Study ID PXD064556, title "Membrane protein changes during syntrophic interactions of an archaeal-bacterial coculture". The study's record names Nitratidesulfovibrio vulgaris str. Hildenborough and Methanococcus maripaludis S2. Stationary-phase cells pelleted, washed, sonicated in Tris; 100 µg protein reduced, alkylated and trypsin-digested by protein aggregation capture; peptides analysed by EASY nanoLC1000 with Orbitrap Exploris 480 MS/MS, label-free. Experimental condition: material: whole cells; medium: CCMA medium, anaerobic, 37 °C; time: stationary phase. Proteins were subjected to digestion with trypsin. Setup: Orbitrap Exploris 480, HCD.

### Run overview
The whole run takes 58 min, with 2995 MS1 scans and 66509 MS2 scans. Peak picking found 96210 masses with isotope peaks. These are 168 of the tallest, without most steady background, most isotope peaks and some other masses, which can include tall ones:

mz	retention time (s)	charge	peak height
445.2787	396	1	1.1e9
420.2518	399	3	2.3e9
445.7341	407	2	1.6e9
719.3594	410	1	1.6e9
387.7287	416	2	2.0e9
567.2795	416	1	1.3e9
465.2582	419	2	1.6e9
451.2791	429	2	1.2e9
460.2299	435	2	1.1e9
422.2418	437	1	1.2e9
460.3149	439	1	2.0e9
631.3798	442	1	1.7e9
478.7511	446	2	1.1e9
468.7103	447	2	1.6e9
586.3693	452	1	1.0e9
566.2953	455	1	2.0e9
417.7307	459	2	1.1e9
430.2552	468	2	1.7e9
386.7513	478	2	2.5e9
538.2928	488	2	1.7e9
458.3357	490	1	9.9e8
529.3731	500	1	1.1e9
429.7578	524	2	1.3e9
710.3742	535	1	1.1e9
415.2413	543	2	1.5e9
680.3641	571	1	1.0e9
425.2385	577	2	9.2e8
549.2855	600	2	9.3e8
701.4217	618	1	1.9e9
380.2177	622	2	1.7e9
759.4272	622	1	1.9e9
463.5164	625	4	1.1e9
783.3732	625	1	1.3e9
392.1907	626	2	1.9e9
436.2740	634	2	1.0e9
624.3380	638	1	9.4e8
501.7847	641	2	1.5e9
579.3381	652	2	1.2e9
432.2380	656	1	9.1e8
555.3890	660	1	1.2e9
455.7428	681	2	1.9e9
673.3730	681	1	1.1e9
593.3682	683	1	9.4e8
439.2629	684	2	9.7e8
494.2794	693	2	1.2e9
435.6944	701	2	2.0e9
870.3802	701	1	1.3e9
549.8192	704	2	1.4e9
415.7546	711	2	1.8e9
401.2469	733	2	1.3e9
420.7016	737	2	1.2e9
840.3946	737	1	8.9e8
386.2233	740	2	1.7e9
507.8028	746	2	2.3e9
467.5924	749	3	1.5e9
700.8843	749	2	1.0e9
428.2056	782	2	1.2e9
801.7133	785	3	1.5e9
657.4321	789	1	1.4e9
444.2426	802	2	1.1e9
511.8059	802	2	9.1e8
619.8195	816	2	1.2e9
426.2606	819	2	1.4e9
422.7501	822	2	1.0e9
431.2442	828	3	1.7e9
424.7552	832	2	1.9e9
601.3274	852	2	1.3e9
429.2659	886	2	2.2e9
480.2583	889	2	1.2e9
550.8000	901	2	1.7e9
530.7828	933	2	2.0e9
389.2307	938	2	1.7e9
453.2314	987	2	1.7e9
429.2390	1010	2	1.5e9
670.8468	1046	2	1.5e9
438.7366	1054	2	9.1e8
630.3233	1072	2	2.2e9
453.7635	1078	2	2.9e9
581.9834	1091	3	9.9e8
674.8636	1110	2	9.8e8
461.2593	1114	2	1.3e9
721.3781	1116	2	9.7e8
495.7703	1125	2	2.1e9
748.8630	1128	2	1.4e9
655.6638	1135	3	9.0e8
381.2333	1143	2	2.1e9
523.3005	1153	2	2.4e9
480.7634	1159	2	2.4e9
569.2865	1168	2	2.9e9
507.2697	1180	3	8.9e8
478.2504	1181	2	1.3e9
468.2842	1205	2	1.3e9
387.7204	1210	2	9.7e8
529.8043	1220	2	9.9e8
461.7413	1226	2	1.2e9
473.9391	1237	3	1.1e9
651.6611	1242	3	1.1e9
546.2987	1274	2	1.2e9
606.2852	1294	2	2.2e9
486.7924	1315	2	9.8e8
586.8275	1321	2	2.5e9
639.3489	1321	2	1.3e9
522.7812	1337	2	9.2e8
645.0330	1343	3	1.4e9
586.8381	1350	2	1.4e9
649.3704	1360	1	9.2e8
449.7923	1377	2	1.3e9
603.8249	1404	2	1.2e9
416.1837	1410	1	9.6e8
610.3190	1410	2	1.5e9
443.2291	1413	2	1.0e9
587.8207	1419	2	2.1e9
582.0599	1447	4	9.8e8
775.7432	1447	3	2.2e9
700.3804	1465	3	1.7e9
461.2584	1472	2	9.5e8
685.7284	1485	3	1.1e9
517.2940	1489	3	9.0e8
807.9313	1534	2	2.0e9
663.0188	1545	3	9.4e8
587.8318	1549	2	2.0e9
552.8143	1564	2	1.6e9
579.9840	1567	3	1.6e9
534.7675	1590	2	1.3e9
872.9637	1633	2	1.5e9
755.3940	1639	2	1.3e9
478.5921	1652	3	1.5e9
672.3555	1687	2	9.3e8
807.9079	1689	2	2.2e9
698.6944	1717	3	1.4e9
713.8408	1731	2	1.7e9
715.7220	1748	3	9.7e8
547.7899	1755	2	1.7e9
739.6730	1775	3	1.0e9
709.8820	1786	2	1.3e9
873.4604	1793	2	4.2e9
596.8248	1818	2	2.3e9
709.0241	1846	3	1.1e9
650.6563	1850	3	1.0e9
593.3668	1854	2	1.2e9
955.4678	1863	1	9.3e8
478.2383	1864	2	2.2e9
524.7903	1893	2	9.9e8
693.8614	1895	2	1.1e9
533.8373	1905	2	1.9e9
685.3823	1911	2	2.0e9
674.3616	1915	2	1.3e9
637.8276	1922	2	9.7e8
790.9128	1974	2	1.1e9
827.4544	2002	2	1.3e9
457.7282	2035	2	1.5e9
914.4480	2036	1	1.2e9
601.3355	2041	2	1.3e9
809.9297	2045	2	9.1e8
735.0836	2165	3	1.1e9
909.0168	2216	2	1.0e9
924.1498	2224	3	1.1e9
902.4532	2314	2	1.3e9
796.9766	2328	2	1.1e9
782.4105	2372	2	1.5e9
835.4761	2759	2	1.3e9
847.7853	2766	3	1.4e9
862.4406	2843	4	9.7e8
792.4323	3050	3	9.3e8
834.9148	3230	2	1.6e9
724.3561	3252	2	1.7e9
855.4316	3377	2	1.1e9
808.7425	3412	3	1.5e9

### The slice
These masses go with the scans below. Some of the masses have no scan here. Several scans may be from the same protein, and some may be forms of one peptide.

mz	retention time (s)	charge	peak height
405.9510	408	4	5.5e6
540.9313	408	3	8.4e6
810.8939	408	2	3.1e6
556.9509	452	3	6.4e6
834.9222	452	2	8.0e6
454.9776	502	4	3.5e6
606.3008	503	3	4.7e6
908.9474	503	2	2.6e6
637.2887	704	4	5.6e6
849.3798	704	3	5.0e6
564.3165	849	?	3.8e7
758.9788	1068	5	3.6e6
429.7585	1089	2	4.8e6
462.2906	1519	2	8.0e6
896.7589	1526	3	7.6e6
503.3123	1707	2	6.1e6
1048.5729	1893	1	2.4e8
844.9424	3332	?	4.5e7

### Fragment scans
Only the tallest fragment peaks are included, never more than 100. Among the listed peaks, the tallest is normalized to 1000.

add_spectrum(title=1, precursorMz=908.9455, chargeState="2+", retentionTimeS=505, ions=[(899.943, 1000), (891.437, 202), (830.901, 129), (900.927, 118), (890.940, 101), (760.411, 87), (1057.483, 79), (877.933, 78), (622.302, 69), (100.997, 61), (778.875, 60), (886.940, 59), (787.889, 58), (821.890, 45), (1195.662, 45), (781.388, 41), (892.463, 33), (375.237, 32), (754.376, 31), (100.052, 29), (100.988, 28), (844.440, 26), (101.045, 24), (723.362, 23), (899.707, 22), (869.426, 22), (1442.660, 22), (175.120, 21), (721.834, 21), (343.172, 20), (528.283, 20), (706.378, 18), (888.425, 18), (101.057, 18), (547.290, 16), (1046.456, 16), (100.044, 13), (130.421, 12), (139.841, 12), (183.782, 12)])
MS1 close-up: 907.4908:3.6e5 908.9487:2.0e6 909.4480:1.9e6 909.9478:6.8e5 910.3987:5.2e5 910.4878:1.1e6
Proposed peptide: IEERPESTDGRGDVTR, confident
From: DUF697 domain-containing protein (DVU_2282, Q729R7, Nitratidesulfovibrio vulgaris)
Interpreted peaks: 899.94 = precursor-H2O 2+ | 760.41 = y7 | 1057.48 = b9 | 778.88 = y14-H2O 2+ | 787.89 = y14 2+ | 821.89 = b15 2+ | 375.24 = y3 | 754.38 = b6 | 723.36 = y13 2+ | 1442.66 = b13 | 175.12 = y1 | 721.83 = b13 2+ | 528.28 = b4 | 547.29 = y5

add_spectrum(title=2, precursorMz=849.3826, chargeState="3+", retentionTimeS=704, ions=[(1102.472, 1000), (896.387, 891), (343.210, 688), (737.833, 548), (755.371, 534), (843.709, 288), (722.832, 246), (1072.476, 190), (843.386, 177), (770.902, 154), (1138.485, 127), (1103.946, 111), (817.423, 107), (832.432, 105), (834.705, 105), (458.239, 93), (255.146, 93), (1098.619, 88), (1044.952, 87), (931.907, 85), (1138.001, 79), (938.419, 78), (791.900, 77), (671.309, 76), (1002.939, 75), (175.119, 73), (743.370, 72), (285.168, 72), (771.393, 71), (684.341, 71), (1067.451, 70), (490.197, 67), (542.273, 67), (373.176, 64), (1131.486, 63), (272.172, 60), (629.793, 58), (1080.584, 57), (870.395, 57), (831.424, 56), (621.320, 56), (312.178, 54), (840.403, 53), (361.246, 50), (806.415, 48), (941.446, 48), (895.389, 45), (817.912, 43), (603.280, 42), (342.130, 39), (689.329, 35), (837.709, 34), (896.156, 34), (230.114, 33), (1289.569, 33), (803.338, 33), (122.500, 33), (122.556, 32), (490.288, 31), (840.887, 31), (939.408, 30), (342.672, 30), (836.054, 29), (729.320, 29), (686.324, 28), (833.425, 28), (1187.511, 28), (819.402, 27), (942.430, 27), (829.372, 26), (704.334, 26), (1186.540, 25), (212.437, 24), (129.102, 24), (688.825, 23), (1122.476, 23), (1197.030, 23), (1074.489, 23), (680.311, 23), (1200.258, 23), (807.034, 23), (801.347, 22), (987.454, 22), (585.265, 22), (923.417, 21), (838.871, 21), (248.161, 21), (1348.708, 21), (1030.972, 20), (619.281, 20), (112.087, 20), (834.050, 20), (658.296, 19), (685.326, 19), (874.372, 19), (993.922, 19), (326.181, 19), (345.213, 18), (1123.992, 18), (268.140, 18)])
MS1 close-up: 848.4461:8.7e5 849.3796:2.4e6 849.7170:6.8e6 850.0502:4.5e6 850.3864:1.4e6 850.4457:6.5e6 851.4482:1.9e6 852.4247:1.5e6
Proposed peptide: AGRQEESGTADRTDMADAPEDAPR, confident
From: DUF697 domain-containing protein (DVU_2282, Q729R7, Nitratidesulfovibrio vulgaris)
Interpreted peaks: 1102.47 = b11 | 896.39 = b17 2+ | 343.21 = y3 | 737.83 = b14 2+ | 755.37 = y7 | 843.71 = precursor-NH3 3+ | 722.83 = y13 2+ | 1072.48 = y10 | 843.39 = precursor-H2O 3+ | 458.24 = y4 | 255.15 = y2-NH3 | 1044.95 = b20 2+ | 931.91 = b18 2+ | 1138.00 = b22 2+ | 938.42 = y18 2+ | 671.31 = b6 | 1002.94 = y19 2+ | 175.12 = y1 | 285.17 = b3 | 684.34 = y6 | 1067.45 = y20 2+ | 542.27 = b5 | 1131.49 = y21 2+ | 272.17 = y2 | 629.79 = b12 2+ | 870.40 = y8 | 941.45 = y9 | 342.13 = int PED | 230.11 = int GTA | 803.34 = b15 2+ | 342.67 = y6 2+ | 729.32 = b14-NH3 2+ | 1187.51 = y11 | 1122.48 = y21-H2O 2+ | 1074.49 = a11 | 680.31 = b13 2+ | 987.45 = b10 | 923.42 = y9-H2O | 838.87 = b16 2+ | 112.09 = immonium R-NH3 | 993.92 = y19-H2O 2+ | 326.18 = y3-NH3 | 268.14 = b3-NH3

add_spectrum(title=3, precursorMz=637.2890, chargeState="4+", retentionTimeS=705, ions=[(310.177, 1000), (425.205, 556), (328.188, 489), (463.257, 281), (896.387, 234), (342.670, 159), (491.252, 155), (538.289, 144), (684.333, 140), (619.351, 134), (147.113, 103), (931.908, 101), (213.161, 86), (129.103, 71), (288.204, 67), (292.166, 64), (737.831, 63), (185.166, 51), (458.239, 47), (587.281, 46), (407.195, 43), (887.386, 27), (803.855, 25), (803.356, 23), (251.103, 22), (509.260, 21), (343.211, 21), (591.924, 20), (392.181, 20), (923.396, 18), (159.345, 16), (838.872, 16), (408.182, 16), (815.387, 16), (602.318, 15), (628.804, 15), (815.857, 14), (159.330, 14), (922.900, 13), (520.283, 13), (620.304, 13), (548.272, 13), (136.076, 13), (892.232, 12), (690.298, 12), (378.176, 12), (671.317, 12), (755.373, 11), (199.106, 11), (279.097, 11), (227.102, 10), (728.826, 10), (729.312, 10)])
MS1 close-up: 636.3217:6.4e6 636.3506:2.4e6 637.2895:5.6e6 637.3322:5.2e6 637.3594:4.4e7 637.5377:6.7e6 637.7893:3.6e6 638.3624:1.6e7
Same neutral mass as scan 2, in a different charge state and at about the same time. The peaks in common include scan 2's b16 2+, b17 2+, b18 2+, y3, y4, y6, y6 2+ and y7.
Proposed peptide: AGRQEESGTADRTDMADAPEDAPR, fairly confident
From: DUF697 domain-containing protein (DVU_2282, Q729R7, Nitratidesulfovibrio vulgaris)
Interpreted peaks: 896.39 = b17 2+ | 342.67 = y6 2+ | 684.33 = y6 | 931.91 = b18 2+ | 737.83 = b14 2+ | 458.24 = y4 | 587.28 = y5 | 887.39 = b17-H2O 2+ | 803.86 = b15 2+ 13C | 803.36 = b15 2+ | 343.21 = y3 | 923.40 = b18-NH3 2+ | 838.87 = b16 2+ | 408.18 = b8 2+ | 815.86 = y15 2+ | 922.90 = b18-H2O 2+ | 671.32 = b6 | 755.37 = y7 | 728.83 = b14-H2O 2+ | 729.31 = b14-NH3 2+

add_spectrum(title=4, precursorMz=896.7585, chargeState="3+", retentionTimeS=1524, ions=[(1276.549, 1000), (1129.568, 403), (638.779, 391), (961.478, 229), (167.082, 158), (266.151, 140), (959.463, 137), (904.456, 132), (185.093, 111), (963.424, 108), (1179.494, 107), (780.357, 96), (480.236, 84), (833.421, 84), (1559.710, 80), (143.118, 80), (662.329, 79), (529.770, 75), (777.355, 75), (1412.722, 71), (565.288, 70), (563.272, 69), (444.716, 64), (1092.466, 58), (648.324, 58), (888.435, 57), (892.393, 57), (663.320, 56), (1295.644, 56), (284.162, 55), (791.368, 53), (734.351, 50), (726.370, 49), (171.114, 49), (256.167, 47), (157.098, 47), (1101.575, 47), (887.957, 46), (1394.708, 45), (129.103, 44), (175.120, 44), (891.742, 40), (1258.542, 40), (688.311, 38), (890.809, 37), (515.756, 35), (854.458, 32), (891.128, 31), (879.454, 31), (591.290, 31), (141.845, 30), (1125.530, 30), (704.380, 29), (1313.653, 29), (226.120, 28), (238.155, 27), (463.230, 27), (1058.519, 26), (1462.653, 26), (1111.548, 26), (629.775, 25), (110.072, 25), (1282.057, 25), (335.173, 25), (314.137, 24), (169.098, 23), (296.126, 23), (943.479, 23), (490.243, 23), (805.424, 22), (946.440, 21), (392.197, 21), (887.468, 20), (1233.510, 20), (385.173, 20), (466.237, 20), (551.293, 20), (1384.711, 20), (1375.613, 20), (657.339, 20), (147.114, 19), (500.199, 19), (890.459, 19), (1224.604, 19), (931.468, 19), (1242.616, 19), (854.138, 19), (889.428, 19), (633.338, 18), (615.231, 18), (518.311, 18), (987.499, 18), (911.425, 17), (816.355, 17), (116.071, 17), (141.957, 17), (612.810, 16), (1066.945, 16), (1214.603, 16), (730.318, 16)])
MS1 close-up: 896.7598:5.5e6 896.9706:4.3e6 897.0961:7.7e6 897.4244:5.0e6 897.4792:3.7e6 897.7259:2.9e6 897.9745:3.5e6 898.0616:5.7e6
Proposed peptide: AVPLHDAEAGPAPSVPSEADDATWER, confident
From: DUF697 domain-containing protein (DVU_2282, Q729R7, Nitratidesulfovibrio vulgaris)
Interpreted peaks: 1276.55 = y11 | 1129.57 = b12 | 638.78 = y11 2+ | 961.48 = b10 | 167.08 = int PS-H2O | 266.15 = int PAP | 904.46 = b9 | 185.09 = int PS | 963.42 = y8 | 1179.49 = y10 | 780.36 = y14 2+ | 833.42 = b8 | 1559.71 = y14 | 143.12 = a2 | 662.33 = y5 | 529.77 = b11 2+ | 777.36 = y6 | 1412.72 = b15 | 565.29 = b12 2+ | 1092.47 = y9 | 648.32 = b14-H2O 2+ | 1295.64 = b14-H2O | 284.16 = int PSV | 171.11 = b2 | 157.10 = int PS-CO | 1101.58 = a12 | 1394.71 = b15-H2O | 175.12 = y1 | 1258.54 = y11-H2O | 688.31 = y12 2+ | 591.29 = y4 | 704.38 = b7 | 1313.65 = b14 | 226.12 = int AGP | 463.23 = int PLHD | 1462.65 = y13 | 1111.55 = b12-H2O | 629.78 = y11-H2O 2+ | 110.07 = immonium H | 314.14 = int PSE | 169.10 = int PA | 296.13 = int PSE-H2O | 490.24 = y3 | 805.42 = a8 | 385.17 = int PSEA | 1375.61 = y12 | 500.20 = int PSEAD | 633.34 = b6 | 615.23 = int PSEADD | 518.31 = b5

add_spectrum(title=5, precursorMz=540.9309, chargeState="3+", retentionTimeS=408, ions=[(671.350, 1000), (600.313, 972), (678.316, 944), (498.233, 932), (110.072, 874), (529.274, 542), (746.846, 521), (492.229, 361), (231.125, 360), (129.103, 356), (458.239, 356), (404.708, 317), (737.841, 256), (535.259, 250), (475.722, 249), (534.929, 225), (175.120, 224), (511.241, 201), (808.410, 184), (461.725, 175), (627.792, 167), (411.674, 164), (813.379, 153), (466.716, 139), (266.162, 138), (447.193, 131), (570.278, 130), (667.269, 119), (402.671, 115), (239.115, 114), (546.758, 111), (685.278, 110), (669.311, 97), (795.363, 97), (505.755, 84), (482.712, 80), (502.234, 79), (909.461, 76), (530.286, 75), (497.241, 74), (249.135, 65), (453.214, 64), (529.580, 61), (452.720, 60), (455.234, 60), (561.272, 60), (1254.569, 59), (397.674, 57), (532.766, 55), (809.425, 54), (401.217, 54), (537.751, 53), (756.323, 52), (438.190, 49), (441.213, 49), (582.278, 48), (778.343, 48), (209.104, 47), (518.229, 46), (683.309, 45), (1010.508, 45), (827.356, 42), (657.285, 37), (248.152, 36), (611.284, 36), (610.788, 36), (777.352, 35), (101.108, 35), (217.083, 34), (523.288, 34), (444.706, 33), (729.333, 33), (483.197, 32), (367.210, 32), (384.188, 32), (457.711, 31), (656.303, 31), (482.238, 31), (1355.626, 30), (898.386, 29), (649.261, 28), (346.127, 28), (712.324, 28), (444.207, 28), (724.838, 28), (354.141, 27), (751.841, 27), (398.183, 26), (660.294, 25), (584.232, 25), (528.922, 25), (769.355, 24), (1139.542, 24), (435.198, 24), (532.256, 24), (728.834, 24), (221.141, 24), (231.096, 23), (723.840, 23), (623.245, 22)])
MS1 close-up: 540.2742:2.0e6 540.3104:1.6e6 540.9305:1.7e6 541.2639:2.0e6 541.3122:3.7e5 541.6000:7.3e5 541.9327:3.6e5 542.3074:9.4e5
Proposed peptide: KHTDETTHAAAGPER, confident
From: DUF697 domain-containing protein (DVU_2282, Q729R7, Nitratidesulfovibrio vulgaris)
Interpreted peaks: 671.35 = y7 | 600.31 = y6 | 678.32 = y13 2+ | 498.23 = y14 3+ | 110.07 = immonium H | 529.27 = y5 | 746.85 = y14 2+ | 458.24 = y4 | 404.71 = y8 2+ | 737.84 = y14-H2O 2+ | 535.26 = precursor-NH3 3+ | 475.72 = b8 2+ | 534.93 = precursor-H2O 3+ | 175.12 = y1 | 511.24 = b9 2+ | 808.41 = y8 | 627.79 = y12 2+ | 813.38 = b7 | 466.72 = b8-H2O 2+ | 266.16 = b2 | 570.28 = y11 2+ | 239.12 = int HT | 546.76 = b10 2+ | 669.31 = y13-H2O 2+ | 795.36 = b7-H2O | 505.76 = y10 2+ | 502.23 = b9-H2O 2+ | 909.46 = y9 | 497.24 = y10-NH3 2+ | 249.14 = b2-NH3 | 455.23 = y9 2+ | 561.27 = y11-H2O 2+ | 1254.57 = y12 | 401.22 = y3 | 537.75 = b10-H2O 2+ | 441.21 = y4-NH3 | 582.28 = b11 2+ | 209.10 = int HA | 1010.51 = y10 | 248.15 = b2-H2O | 611.28 = b5 | 610.79 = b12 2+ | 101.11 = a1 | 217.08 = int TD | 367.21 = b3 | 384.19 = y3-NH3 | 482.24 = b4 | 1355.63 = y13 | 346.13 = int TDE | 712.32 = b6 | 354.14 = int HTD | 398.18 = b7-H2O 2+ | 1139.54 = y11 | 723.84 = b14 2+

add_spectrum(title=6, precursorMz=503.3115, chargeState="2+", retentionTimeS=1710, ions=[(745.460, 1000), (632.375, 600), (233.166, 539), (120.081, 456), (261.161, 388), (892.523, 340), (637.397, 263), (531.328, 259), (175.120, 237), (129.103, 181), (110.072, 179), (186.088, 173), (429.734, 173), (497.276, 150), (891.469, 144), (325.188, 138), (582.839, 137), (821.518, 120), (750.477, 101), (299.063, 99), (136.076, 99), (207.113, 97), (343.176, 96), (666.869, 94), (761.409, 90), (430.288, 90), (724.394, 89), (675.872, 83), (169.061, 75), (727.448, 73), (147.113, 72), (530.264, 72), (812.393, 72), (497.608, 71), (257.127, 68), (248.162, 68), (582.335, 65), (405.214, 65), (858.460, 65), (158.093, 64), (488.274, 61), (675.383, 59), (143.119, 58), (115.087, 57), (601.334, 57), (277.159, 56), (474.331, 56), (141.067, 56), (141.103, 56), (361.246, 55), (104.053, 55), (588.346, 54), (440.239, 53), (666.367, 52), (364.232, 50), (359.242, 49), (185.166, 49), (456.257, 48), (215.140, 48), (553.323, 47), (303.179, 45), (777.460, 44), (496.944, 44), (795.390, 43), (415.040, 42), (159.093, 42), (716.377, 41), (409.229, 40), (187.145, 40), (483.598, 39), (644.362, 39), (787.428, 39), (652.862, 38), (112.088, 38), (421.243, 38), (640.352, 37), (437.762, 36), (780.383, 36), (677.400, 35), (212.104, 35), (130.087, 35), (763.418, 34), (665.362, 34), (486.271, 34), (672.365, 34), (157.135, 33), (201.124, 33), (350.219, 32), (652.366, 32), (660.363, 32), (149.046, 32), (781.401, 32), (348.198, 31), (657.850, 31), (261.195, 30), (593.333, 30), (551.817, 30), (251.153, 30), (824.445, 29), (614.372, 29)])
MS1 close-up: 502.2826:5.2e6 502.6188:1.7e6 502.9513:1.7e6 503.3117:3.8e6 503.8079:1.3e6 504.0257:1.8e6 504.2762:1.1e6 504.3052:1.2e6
Proposed peptide: IFLTTAIAR, confident
From: DUF697 domain-containing protein (DVU_2282, Q729R7, Nitratidesulfovibrio vulgaris)
Interpreted peaks: 745.46 = y7 | 632.38 = y6 | 233.17 = a2 | 120.08 = immonium F | 261.16 = b2 | 892.52 = y8 | 531.33 = y5 | 175.12 = y1 | 727.45 = y7-H2O | 158.09 = y1-NH3 | 364.23 = y7-H2O 2+ | 359.24 = y3 | 215.14 = int LT | 187.15 = int LT-CO | 112.09 = immonium R-NH3 | 437.76 = y8-H2O 2+
Likely interfering peptide: RADILRDFITER, 3+, precursor 502.28. Ions: 343.18 = b3 | 405.21 = y3 | 456.26 = b4 | 665.36 = y5

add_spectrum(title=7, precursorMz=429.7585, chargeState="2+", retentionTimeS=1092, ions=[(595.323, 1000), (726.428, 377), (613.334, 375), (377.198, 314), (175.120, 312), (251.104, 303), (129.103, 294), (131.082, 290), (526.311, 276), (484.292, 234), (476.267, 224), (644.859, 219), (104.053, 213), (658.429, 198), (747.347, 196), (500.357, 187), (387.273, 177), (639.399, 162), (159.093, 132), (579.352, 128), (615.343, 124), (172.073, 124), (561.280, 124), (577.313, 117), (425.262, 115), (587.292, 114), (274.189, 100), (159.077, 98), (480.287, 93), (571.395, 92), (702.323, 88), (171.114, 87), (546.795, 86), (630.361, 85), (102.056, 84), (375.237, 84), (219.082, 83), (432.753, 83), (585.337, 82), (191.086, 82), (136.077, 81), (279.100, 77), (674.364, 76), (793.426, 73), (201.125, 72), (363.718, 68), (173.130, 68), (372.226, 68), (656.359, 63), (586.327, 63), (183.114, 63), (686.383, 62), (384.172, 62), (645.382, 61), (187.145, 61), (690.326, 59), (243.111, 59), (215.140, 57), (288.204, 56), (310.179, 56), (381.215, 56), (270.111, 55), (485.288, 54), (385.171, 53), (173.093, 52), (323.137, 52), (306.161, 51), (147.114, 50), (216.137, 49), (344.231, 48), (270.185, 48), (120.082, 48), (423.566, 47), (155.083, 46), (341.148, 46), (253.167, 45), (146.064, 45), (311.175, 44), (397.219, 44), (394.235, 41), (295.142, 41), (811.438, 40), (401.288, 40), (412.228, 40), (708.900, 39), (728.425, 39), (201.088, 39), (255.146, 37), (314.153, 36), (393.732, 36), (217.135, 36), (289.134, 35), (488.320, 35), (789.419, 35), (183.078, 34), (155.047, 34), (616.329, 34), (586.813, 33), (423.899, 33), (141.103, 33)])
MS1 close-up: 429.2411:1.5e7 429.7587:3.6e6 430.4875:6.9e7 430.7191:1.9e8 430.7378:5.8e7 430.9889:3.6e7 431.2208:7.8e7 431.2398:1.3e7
Proposed peptide: EASALLVR, fairly confident
From: DUF697 domain-containing protein (DVU_2282, Q729R7, Nitratidesulfovibrio vulgaris)
Interpreted peaks: 175.12 = y1 | 658.43 = y6 | 500.36 = y4 | 387.27 = y3 | 274.19 = y2 | 571.40 = y5 | 102.06 = a1 | 270.11 = b3-H2O | 173.09 = a2 | 341.15 = b4-H2O | 201.09 = b2 | 183.08 = b2-H2O
Likely interfering peptide: IRVDEPTVAMR, 3+, precursor 429.57. Ions: 306.16 = y2 | 377.20 = y3 | 476.27 = y4 | 484.29 = b4 | 577.31 = y5 | 613.33 = b5 | 674.36 = y6 | 811.44 = b7

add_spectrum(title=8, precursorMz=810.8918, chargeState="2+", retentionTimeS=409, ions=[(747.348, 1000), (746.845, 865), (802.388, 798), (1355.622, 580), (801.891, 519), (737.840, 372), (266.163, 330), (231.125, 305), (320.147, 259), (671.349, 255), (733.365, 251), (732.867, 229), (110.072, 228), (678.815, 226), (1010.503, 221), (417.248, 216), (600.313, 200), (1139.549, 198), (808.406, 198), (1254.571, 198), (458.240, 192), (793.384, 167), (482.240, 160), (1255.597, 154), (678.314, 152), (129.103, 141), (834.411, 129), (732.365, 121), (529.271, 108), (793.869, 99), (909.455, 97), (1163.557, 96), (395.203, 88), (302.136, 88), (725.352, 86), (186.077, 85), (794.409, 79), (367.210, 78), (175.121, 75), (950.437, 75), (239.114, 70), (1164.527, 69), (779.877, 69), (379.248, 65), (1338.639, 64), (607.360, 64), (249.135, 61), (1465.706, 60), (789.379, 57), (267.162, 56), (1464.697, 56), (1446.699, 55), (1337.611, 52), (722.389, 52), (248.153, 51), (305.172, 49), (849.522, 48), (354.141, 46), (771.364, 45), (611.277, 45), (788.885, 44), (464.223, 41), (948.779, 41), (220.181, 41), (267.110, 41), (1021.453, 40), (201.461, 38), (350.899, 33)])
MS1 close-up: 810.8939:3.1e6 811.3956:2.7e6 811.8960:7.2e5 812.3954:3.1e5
Same neutral mass as scan 5, in a different charge state and at about the same time. Recurring here: scan 5's y8, y9, y10, y11, y12, y13, y13 2+ and y14 2+.
Proposed peptide: KHTDETTHAAAGPER, confident
From: DUF697 domain-containing protein (DVU_2282, Q729R7, Nitratidesulfovibrio vulgaris)
Interpreted peaks: 747.35 = y14 2+ 13C | 746.85 = y14 2+ | 802.39 = precursor-NH3 2+ | 1355.62 = y13 | 801.89 = precursor-H2O 2+ | 737.84 = y14-H2O 2+ | 266.16 = b2 | 671.35 = y7 | 110.07 = immonium H | 678.82 = y13 2+ 13C | 1010.50 = y10 | 600.31 = y6 | 1139.55 = y11 | 808.41 = y8 | 1254.57 = y12 | 458.24 = y4 | 482.24 = b4 | 678.31 = y13 2+ | 529.27 = y5 | 909.46 = y9 | 1163.56 = b11 | 367.21 = b3 | 175.12 = y1 | 950.44 = b8 | 239.11 = int HT | 249.14 = b2-NH3 | 1337.61 = y13-H2O | 248.15 = b2-H2O | 354.14 = int HTD | 611.28 = b5 | 464.22 = b4-H2O

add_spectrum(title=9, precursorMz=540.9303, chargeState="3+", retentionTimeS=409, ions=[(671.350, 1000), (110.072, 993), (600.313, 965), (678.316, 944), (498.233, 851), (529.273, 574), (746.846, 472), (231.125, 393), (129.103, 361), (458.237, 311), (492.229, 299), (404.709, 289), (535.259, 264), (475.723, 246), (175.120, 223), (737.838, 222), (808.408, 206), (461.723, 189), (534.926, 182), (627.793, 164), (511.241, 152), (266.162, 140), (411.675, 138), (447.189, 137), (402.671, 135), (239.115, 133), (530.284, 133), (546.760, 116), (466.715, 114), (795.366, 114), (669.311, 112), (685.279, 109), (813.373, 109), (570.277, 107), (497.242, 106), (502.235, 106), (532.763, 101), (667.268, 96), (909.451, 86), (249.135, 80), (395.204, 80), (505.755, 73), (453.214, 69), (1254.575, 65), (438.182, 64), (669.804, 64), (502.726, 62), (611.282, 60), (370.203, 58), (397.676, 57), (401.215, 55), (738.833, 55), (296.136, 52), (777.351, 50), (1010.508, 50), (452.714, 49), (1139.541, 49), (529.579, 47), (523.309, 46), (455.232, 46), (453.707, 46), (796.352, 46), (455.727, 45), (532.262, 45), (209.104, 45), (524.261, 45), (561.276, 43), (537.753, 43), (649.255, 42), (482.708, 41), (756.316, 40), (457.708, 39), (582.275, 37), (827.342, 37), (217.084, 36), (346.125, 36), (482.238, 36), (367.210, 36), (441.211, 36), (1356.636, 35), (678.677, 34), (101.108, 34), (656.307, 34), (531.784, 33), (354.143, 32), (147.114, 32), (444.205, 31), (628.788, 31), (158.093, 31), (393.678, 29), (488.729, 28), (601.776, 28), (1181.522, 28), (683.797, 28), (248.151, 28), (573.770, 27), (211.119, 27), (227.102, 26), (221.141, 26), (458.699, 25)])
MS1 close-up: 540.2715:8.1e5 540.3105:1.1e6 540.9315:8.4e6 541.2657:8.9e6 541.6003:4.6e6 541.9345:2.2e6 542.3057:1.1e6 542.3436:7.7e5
The same neutral mass as scan 8, in a different charge state and at about the same time. Shared peaks include scan 8's y7, y8, y9, y10, y11, y12, y13 2+ and y14 2+.
Proposed peptide: KHTDETTHAAAGPER, confident
From: DUF697 domain-containing protein (DVU_2282, Q729R7, Nitratidesulfovibrio vulgaris)
Interpreted peaks: 671.35 = y7 | 110.07 = immonium H | 600.31 = y6 | 678.32 = y13 2+ | 498.23 = y14 3+ | 529.27 = y5 | 746.85 = y14 2+ | 458.24 = y4 | 404.71 = y8 2+ | 535.26 = precursor-NH3 3+ | 475.72 = b8 2+ | 175.12 = y1 | 737.84 = y14-H2O 2+ | 808.41 = y8 | 534.93 = precursor-H2O 3+ | 627.79 = y12 2+ | 511.24 = b9 2+ | 266.16 = b2 | 239.12 = int HT | 546.76 = b10 2+ | 466.72 = b8-H2O 2+ | 795.37 = b7-H2O | 669.31 = y13-H2O 2+ | 813.37 = b7 | 570.28 = y11 2+ | 497.24 = y10-NH3 2+ | 502.24 = b9-H2O 2+ | 909.45 = y9 | 249.14 = b2-NH3 | 505.76 = y10 2+ | 1254.58 = y12 | 669.80 = y13-NH3 2+ | 502.73 = b9-NH3 2+ | 611.28 = b5 | 401.22 = y3 | 1010.51 = y10 | 1139.54 = y11 | 455.23 = y9 2+ | 796.35 = b7-NH3 | 209.10 = int HA | 561.28 = y11-H2O 2+ | 537.75 = b10-H2O 2+ | 582.28 = b11 2+ | 217.08 = int TD | 346.13 = int TDE | 482.24 = b4 | 367.21 = b3 | 441.21 = y4-NH3 | 101.11 = a1 | 354.14 = int HTD | 158.09 = y1-NH3 | 248.15 = b2-H2O | 573.77 = b11-NH3 2+ | 211.12 = int HT-CO | 227.10 = int PE

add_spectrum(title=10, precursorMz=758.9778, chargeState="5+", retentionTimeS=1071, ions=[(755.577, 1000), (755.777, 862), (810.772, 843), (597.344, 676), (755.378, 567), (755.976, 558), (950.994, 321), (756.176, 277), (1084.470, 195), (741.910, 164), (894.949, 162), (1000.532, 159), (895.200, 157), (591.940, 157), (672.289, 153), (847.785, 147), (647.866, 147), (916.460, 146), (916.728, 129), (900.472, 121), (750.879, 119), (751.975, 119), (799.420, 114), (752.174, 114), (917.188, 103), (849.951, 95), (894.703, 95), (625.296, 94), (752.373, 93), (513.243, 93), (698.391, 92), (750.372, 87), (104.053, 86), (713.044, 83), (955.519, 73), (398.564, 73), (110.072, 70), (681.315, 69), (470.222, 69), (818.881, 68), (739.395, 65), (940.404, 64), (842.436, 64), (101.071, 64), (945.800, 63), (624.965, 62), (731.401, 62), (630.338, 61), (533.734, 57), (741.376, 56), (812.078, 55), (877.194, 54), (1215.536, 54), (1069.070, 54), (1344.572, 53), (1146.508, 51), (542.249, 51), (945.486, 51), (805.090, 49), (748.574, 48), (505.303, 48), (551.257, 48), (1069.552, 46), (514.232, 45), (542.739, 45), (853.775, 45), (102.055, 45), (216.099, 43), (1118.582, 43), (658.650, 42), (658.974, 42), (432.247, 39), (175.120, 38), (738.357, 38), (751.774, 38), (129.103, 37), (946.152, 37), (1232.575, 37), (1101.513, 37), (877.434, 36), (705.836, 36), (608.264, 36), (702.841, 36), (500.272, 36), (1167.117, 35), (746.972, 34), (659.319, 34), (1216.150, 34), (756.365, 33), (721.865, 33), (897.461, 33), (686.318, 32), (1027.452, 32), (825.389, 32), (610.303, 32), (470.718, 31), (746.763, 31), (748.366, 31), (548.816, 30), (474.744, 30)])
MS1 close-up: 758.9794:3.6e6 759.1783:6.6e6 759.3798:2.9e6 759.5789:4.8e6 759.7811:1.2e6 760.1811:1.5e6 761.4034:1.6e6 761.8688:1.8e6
Proposed peptide: QSASRPAGSDSGMEPPVHVTTTDSTTPSPQSARPVVR, confident
From: DUF697 domain-containing protein (DVU_2282, Q729R7, Nitratidesulfovibrio vulgaris)
Interpreted peaks: 755.58 = precursor-NH3 5+ | 755.78 = precursor-NH3 5+ 13C | 810.77 = y23 3+ | 597.34 = y11 2+ | 755.38 = b8 | 755.98 = precursor-NH3 5+ 13C2 | 950.99 = y18 2+ | 756.18 = precursor-NH3 5+ 13C3 | 1084.47 = b12-NH3 | 741.91 = y14 2+ | 1000.53 = y19 2+ | 672.29 = b14-H2O 2+ | 647.87 = y12 2+ | 916.46 = y26 3+ | 900.47 = y17 2+ | 799.42 = y15 2+ | 849.95 = y16 2+ | 513.24 = b5-NH3 | 698.39 = y13 2+ | 104.05 = immonium M | 713.04 = y20 3+ | 398.56 = y11 3+ | 110.07 = immonium H | 470.22 = b10-H2O 2+ | 818.88 = b17-H2O 2+ | 940.40 = b10-NH3 | 101.07 = a1 | 1069.07 = y20 2+ | 1344.57 = b14-NH3 | 1146.51 = b23-NH3 2+ | 542.25 = b12-H2O 2+ | 945.49 = y27 3+ | 505.30 = y9 2+ | 551.26 = b12 2+ | 514.23 = b11-NH3 2+ | 542.74 = b12-NH3 2+ | 853.78 = y24 3+ | 102.06 = immonium E | 216.10 = b2 | 1118.58 = y21 2+ | 432.25 = y12 3+ | 175.12 = y1 | 738.36 = b8-NH3 | 1101.51 = b12 | 608.26 = b13-NH3 2+ | 1167.12 = y22 2+ | 897.46 = y25 3+ | 1027.45 = b11-NH3 | 825.39 = b9-NH3 | 610.30 = b6-NH3 | 470.72 = b10-NH3 2+ | 548.82 = y10 2+

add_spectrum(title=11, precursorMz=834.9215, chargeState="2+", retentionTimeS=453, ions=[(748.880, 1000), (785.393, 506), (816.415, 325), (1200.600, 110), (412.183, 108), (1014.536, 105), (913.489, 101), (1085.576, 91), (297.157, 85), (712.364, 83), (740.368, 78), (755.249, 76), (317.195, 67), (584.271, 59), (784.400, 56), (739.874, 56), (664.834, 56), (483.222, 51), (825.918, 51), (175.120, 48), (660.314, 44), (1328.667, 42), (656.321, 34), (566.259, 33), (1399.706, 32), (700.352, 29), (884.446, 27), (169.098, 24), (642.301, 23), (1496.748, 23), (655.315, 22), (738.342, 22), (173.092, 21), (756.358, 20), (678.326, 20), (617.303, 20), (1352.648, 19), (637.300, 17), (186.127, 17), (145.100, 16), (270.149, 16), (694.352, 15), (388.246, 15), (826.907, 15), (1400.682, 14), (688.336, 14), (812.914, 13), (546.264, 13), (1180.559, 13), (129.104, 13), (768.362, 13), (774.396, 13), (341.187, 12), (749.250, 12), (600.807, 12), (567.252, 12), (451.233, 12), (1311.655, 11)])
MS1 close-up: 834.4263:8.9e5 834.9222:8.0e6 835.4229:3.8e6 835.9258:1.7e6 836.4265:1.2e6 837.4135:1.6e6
Proposed peptide: TAPAQDATKPAANDAAR, confident
From: DUF697 domain-containing protein (DVU_2282, Q729R7, Nitratidesulfovibrio vulgaris)
Interpreted peaks: 748.88 = y15 2+ | 785.39 = y8 | 1200.60 = y12 | 412.18 = int PAQD | 1014.54 = y10 | 913.49 = y9 | 1085.58 = y11 | 297.16 = int PAQ | 740.37 = y15-NH3 2+ | 317.20 = y3 | 584.27 = b6 | 784.40 = y16 2+ | 739.87 = y15-H2O 2+ | 664.83 = y13 2+ | 483.22 = int PAQDA | 825.92 = precursor-H2O 2+ | 175.12 = y1 | 1328.67 = y13 | 656.32 = y13-NH3 2+ | 566.26 = b6-H2O | 1399.71 = y14 | 700.35 = y14 2+ | 884.45 = b9 | 169.10 = int AP | 1496.75 = y15 | 655.32 = b7 | 738.34 = b8-H2O | 173.09 = b2 | 756.36 = b8 | 617.30 = y6 | 1352.65 = b14 | 637.30 = b7-H2O | 145.10 = a2 | 270.15 = b3 | 688.34 = y7 | 546.26 = y5 | 768.36 = y8-NH3 | 341.19 = b4 | 600.81 = y12 2+ | 451.23 = b5-H2O

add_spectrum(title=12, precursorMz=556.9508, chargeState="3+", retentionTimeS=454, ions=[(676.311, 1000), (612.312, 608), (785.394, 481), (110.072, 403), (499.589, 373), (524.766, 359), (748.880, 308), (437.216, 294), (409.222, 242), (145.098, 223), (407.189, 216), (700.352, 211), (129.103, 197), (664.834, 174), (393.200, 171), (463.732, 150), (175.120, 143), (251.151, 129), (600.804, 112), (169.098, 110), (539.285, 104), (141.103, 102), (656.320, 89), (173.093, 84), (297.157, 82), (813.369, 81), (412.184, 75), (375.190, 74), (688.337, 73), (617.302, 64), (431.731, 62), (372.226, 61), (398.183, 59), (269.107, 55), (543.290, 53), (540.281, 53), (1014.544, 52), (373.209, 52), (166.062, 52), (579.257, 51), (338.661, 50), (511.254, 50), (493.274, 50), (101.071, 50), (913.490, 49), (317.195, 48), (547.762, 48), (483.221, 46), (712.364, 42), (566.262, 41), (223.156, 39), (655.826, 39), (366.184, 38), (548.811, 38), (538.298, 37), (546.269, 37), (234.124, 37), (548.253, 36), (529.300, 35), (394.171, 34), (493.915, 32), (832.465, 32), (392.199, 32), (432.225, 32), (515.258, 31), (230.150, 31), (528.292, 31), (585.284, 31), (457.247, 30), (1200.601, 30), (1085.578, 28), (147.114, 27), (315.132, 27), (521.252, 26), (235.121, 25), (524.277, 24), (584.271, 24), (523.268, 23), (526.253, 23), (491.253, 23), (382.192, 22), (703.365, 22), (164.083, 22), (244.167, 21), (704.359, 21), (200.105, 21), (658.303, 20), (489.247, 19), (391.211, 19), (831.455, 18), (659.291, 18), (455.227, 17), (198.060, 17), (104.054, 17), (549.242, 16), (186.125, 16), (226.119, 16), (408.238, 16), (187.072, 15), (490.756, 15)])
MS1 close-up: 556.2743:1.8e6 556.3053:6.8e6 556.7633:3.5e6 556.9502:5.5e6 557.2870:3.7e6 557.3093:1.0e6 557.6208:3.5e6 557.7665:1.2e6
Same neutral mass as scan 11, at another charge and at about the same time. Recurring here: that scan's y9, y10, y11, y12, y12 2+, y13 2+, y14 2+ and y15 2+.
Proposed peptide: TAPAQDATKPAANDAAR, confident
From: DUF697 domain-containing protein (DVU_2282, Q729R7, Nitratidesulfovibrio vulgaris)
Interpreted peaks: 785.39 = y8 | 499.59 = y15 3+ | 748.88 = y15 2+ | 145.10 = a2 | 700.35 = y14 2+ | 664.83 = y13 2+ | 393.20 = y8 2+ | 175.12 = y1 | 600.80 = y12 2+ | 656.32 = y13-NH3 2+ | 173.09 = b2 | 297.16 = int PAQ | 412.18 = int PAQD | 688.34 = y7 | 617.30 = y6 | 543.29 = y11 2+ | 1014.54 = y10 | 101.07 = immonium Q | 913.49 = y9 | 317.20 = y3 | 483.22 = int PAQDA | 566.26 = b6-H2O | 655.83 = y13-H2O 2+ | 546.27 = y5 | 432.23 = y4 | 457.25 = y9 2+ | 1200.60 = y12 | 1085.58 = y11 | 315.13 = int AQD | 584.27 = b6 | 523.27 = y16 3+ | 491.25 = b10 2+

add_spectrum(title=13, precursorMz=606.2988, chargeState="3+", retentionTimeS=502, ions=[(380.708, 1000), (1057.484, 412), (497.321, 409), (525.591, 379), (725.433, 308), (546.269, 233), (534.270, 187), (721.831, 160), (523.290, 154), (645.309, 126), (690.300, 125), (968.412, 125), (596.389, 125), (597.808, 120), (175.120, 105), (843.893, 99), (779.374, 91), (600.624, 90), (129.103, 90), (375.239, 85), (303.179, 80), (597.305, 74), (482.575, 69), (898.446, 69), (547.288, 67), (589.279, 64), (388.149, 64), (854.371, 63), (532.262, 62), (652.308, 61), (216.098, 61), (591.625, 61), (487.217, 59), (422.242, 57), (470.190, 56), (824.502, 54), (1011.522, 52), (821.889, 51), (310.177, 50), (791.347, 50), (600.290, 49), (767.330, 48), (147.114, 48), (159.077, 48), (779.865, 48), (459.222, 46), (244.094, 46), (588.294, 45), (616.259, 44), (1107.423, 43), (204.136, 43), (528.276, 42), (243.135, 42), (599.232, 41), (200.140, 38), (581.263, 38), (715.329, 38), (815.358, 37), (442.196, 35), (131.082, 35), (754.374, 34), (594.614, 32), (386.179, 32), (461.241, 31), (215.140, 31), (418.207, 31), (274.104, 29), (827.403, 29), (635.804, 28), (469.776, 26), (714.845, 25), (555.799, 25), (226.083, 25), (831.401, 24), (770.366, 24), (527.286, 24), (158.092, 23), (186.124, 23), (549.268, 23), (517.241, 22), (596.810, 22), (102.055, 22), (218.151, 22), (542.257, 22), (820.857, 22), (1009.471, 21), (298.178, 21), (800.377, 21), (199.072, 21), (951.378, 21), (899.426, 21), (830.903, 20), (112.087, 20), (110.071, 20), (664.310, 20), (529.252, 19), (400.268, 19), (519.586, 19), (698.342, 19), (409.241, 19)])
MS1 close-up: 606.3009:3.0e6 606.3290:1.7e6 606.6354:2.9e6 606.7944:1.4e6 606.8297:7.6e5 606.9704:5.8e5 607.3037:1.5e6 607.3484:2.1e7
The same neutral mass as scan 1, at another charge and at about the same time. Recurring here: that scan's b4, b6, b9, b13 2+, b15 2+, y1, y3 and y5.
Proposed peptide: IEERPESTDGRGDVTR, confident
From: DUF697 domain-containing protein (DVU_2282, Q729R7, Nitratidesulfovibrio vulgaris)
Interpreted peaks: 380.71 = y7 2+ | 1057.48 = b9 | 525.59 = y14 3+ | 721.83 = b13 2+ | 645.31 = y12 2+ | 175.12 = y1 | 843.89 = y15-NH3 2+ | 779.37 = y14-NH3 2+ | 600.62 = precursor-NH3 3+ | 375.24 = y3 | 482.58 = y13 3+ | 547.29 = y5 | 532.26 = y10 2+ | 821.89 = b15 2+ | 600.29 = precursor-H2O 3+ | 528.28 = b4 | 243.14 = b2 | 754.37 = b6 | 386.18 = int DGRG | 215.14 = a2 | 635.80 = b11 2+ | 714.85 = y13-NH3 2+ | 158.09 = y1-NH3 | 102.06 = immonium E | 112.09 = immonium R-NH3 | 664.31 = b12 2+ | 529.25 = b9 2+
Likely interfering peptide: TGDNVEVPPKR, 2+, precursor 606.33. Ions: 159.08 = b2 | 274.10 = b3 | 388.15 = b4 | 400.27 = y3 | 487.22 = b5 | 497.32 = y4 | 596.39 = y5 | 616.26 = b6 | 715.33 = b7 | 725.43 = y6 | 824.50 = y7

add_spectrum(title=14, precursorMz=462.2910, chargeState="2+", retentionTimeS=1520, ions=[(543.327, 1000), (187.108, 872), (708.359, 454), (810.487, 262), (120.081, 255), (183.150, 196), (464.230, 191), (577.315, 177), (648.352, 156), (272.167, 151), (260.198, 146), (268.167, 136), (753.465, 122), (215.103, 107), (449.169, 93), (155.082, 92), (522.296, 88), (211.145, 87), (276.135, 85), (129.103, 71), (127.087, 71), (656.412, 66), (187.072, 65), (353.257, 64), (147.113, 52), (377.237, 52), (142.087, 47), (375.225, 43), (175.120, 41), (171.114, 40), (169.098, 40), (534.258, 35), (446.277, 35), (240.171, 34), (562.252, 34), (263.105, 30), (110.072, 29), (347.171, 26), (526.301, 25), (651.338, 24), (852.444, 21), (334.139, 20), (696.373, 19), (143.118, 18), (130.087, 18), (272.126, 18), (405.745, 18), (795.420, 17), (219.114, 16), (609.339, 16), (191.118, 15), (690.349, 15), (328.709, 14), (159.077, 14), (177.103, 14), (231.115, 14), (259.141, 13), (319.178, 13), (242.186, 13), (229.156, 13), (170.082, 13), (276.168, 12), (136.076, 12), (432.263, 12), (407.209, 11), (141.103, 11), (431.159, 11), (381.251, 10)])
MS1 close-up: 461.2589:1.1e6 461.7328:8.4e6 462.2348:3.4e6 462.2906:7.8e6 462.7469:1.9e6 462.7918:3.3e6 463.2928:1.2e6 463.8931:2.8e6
Proposed peptide: IGPLPGITR, confident
From: DUF697 domain-containing protein (DVU_2282, Q729R7, Nitratidesulfovibrio vulgaris)
Interpreted peaks: 543.33 = y5 | 810.49 = y8 | 272.17 = y5 2+ | 268.17 = b3 | 753.47 = y7 | 656.41 = y6 | 353.26 = a4 | 377.24 = y7 2+ | 175.12 = y1 | 171.11 = b2 | 446.28 = y4 | 240.17 = a3 | 526.30 = y5-NH3 | 143.12 = a2 | 405.75 = y8 2+ | 328.71 = y6 2+ | 259.14 = y2-NH3 | 276.17 = y2 | 381.25 = b4
Likely interfering peptide: DVGEFDLK, 2+, precursor 461.73. Ions: 147.11 = y1 | 215.10 = b2 | 260.20 = y2 | 272.13 = b3 | 375.23 = y3 | 522.30 = y4 | 651.34 = y5 | 708.36 = y6

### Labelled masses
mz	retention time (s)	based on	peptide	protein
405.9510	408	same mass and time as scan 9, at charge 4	KHTDETTHAAAGPER	DUF697 domain-containing protein (Q729R7)
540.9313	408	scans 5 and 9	KHTDETTHAAAGPER	DUF697 domain-containing protein (Q729R7)
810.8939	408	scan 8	KHTDETTHAAAGPER	DUF697 domain-containing protein (Q729R7)
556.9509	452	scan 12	TAPAQDATKPAANDAAR	DUF697 domain-containing protein (Q729R7)
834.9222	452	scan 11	TAPAQDATKPAANDAAR	DUF697 domain-containing protein (Q729R7)
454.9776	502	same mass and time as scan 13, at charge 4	IEERPESTDGRGDVTR	DUF697 domain-containing protein (Q729R7)
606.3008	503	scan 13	IEERPESTDGRGDVTR	DUF697 domain-containing protein (Q729R7)
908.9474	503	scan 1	IEERPESTDGRGDVTR	DUF697 domain-containing protein (Q729R7)
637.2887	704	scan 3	AGRQEESGTADRTDMADAPEDAPR	DUF697 domain-containing protein (Q729R7)
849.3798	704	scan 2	AGRQEESGTADRTDMADAPEDAPR	DUF697 domain-containing protein (Q729R7)
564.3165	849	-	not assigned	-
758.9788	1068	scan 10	QSASRPAGSDSGMEPPVHVTTTDSTTPSPQSARPVVR	DUF697 domain-containing protein (Q729R7)
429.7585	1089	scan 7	EASALLVR	DUF697 domain-containing protein (Q729R7)
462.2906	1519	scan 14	IGPLPGITR	DUF697 domain-containing protein (Q729R7)
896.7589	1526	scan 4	AVPLHDAEAGPAPSVPSEADDATWER	DUF697 domain-containing protein (Q729R7)
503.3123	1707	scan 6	IFLTTAIAR	DUF697 domain-containing protein (Q729R7)
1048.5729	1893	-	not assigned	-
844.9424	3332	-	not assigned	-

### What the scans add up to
- Scans 1, 2, 3, 4, 5, 6, 7, 8, 9, 10, 11, 12, 13 and 14: 9 peptides of DUF697 domain-containing protein (DVU_2282, Q729R7, Nitratidesulfovibrio vulgaris). These scans cover residues 139-147, 273-280, 323-354, 359-395, 410-460 and 474-497 of its 516 residues.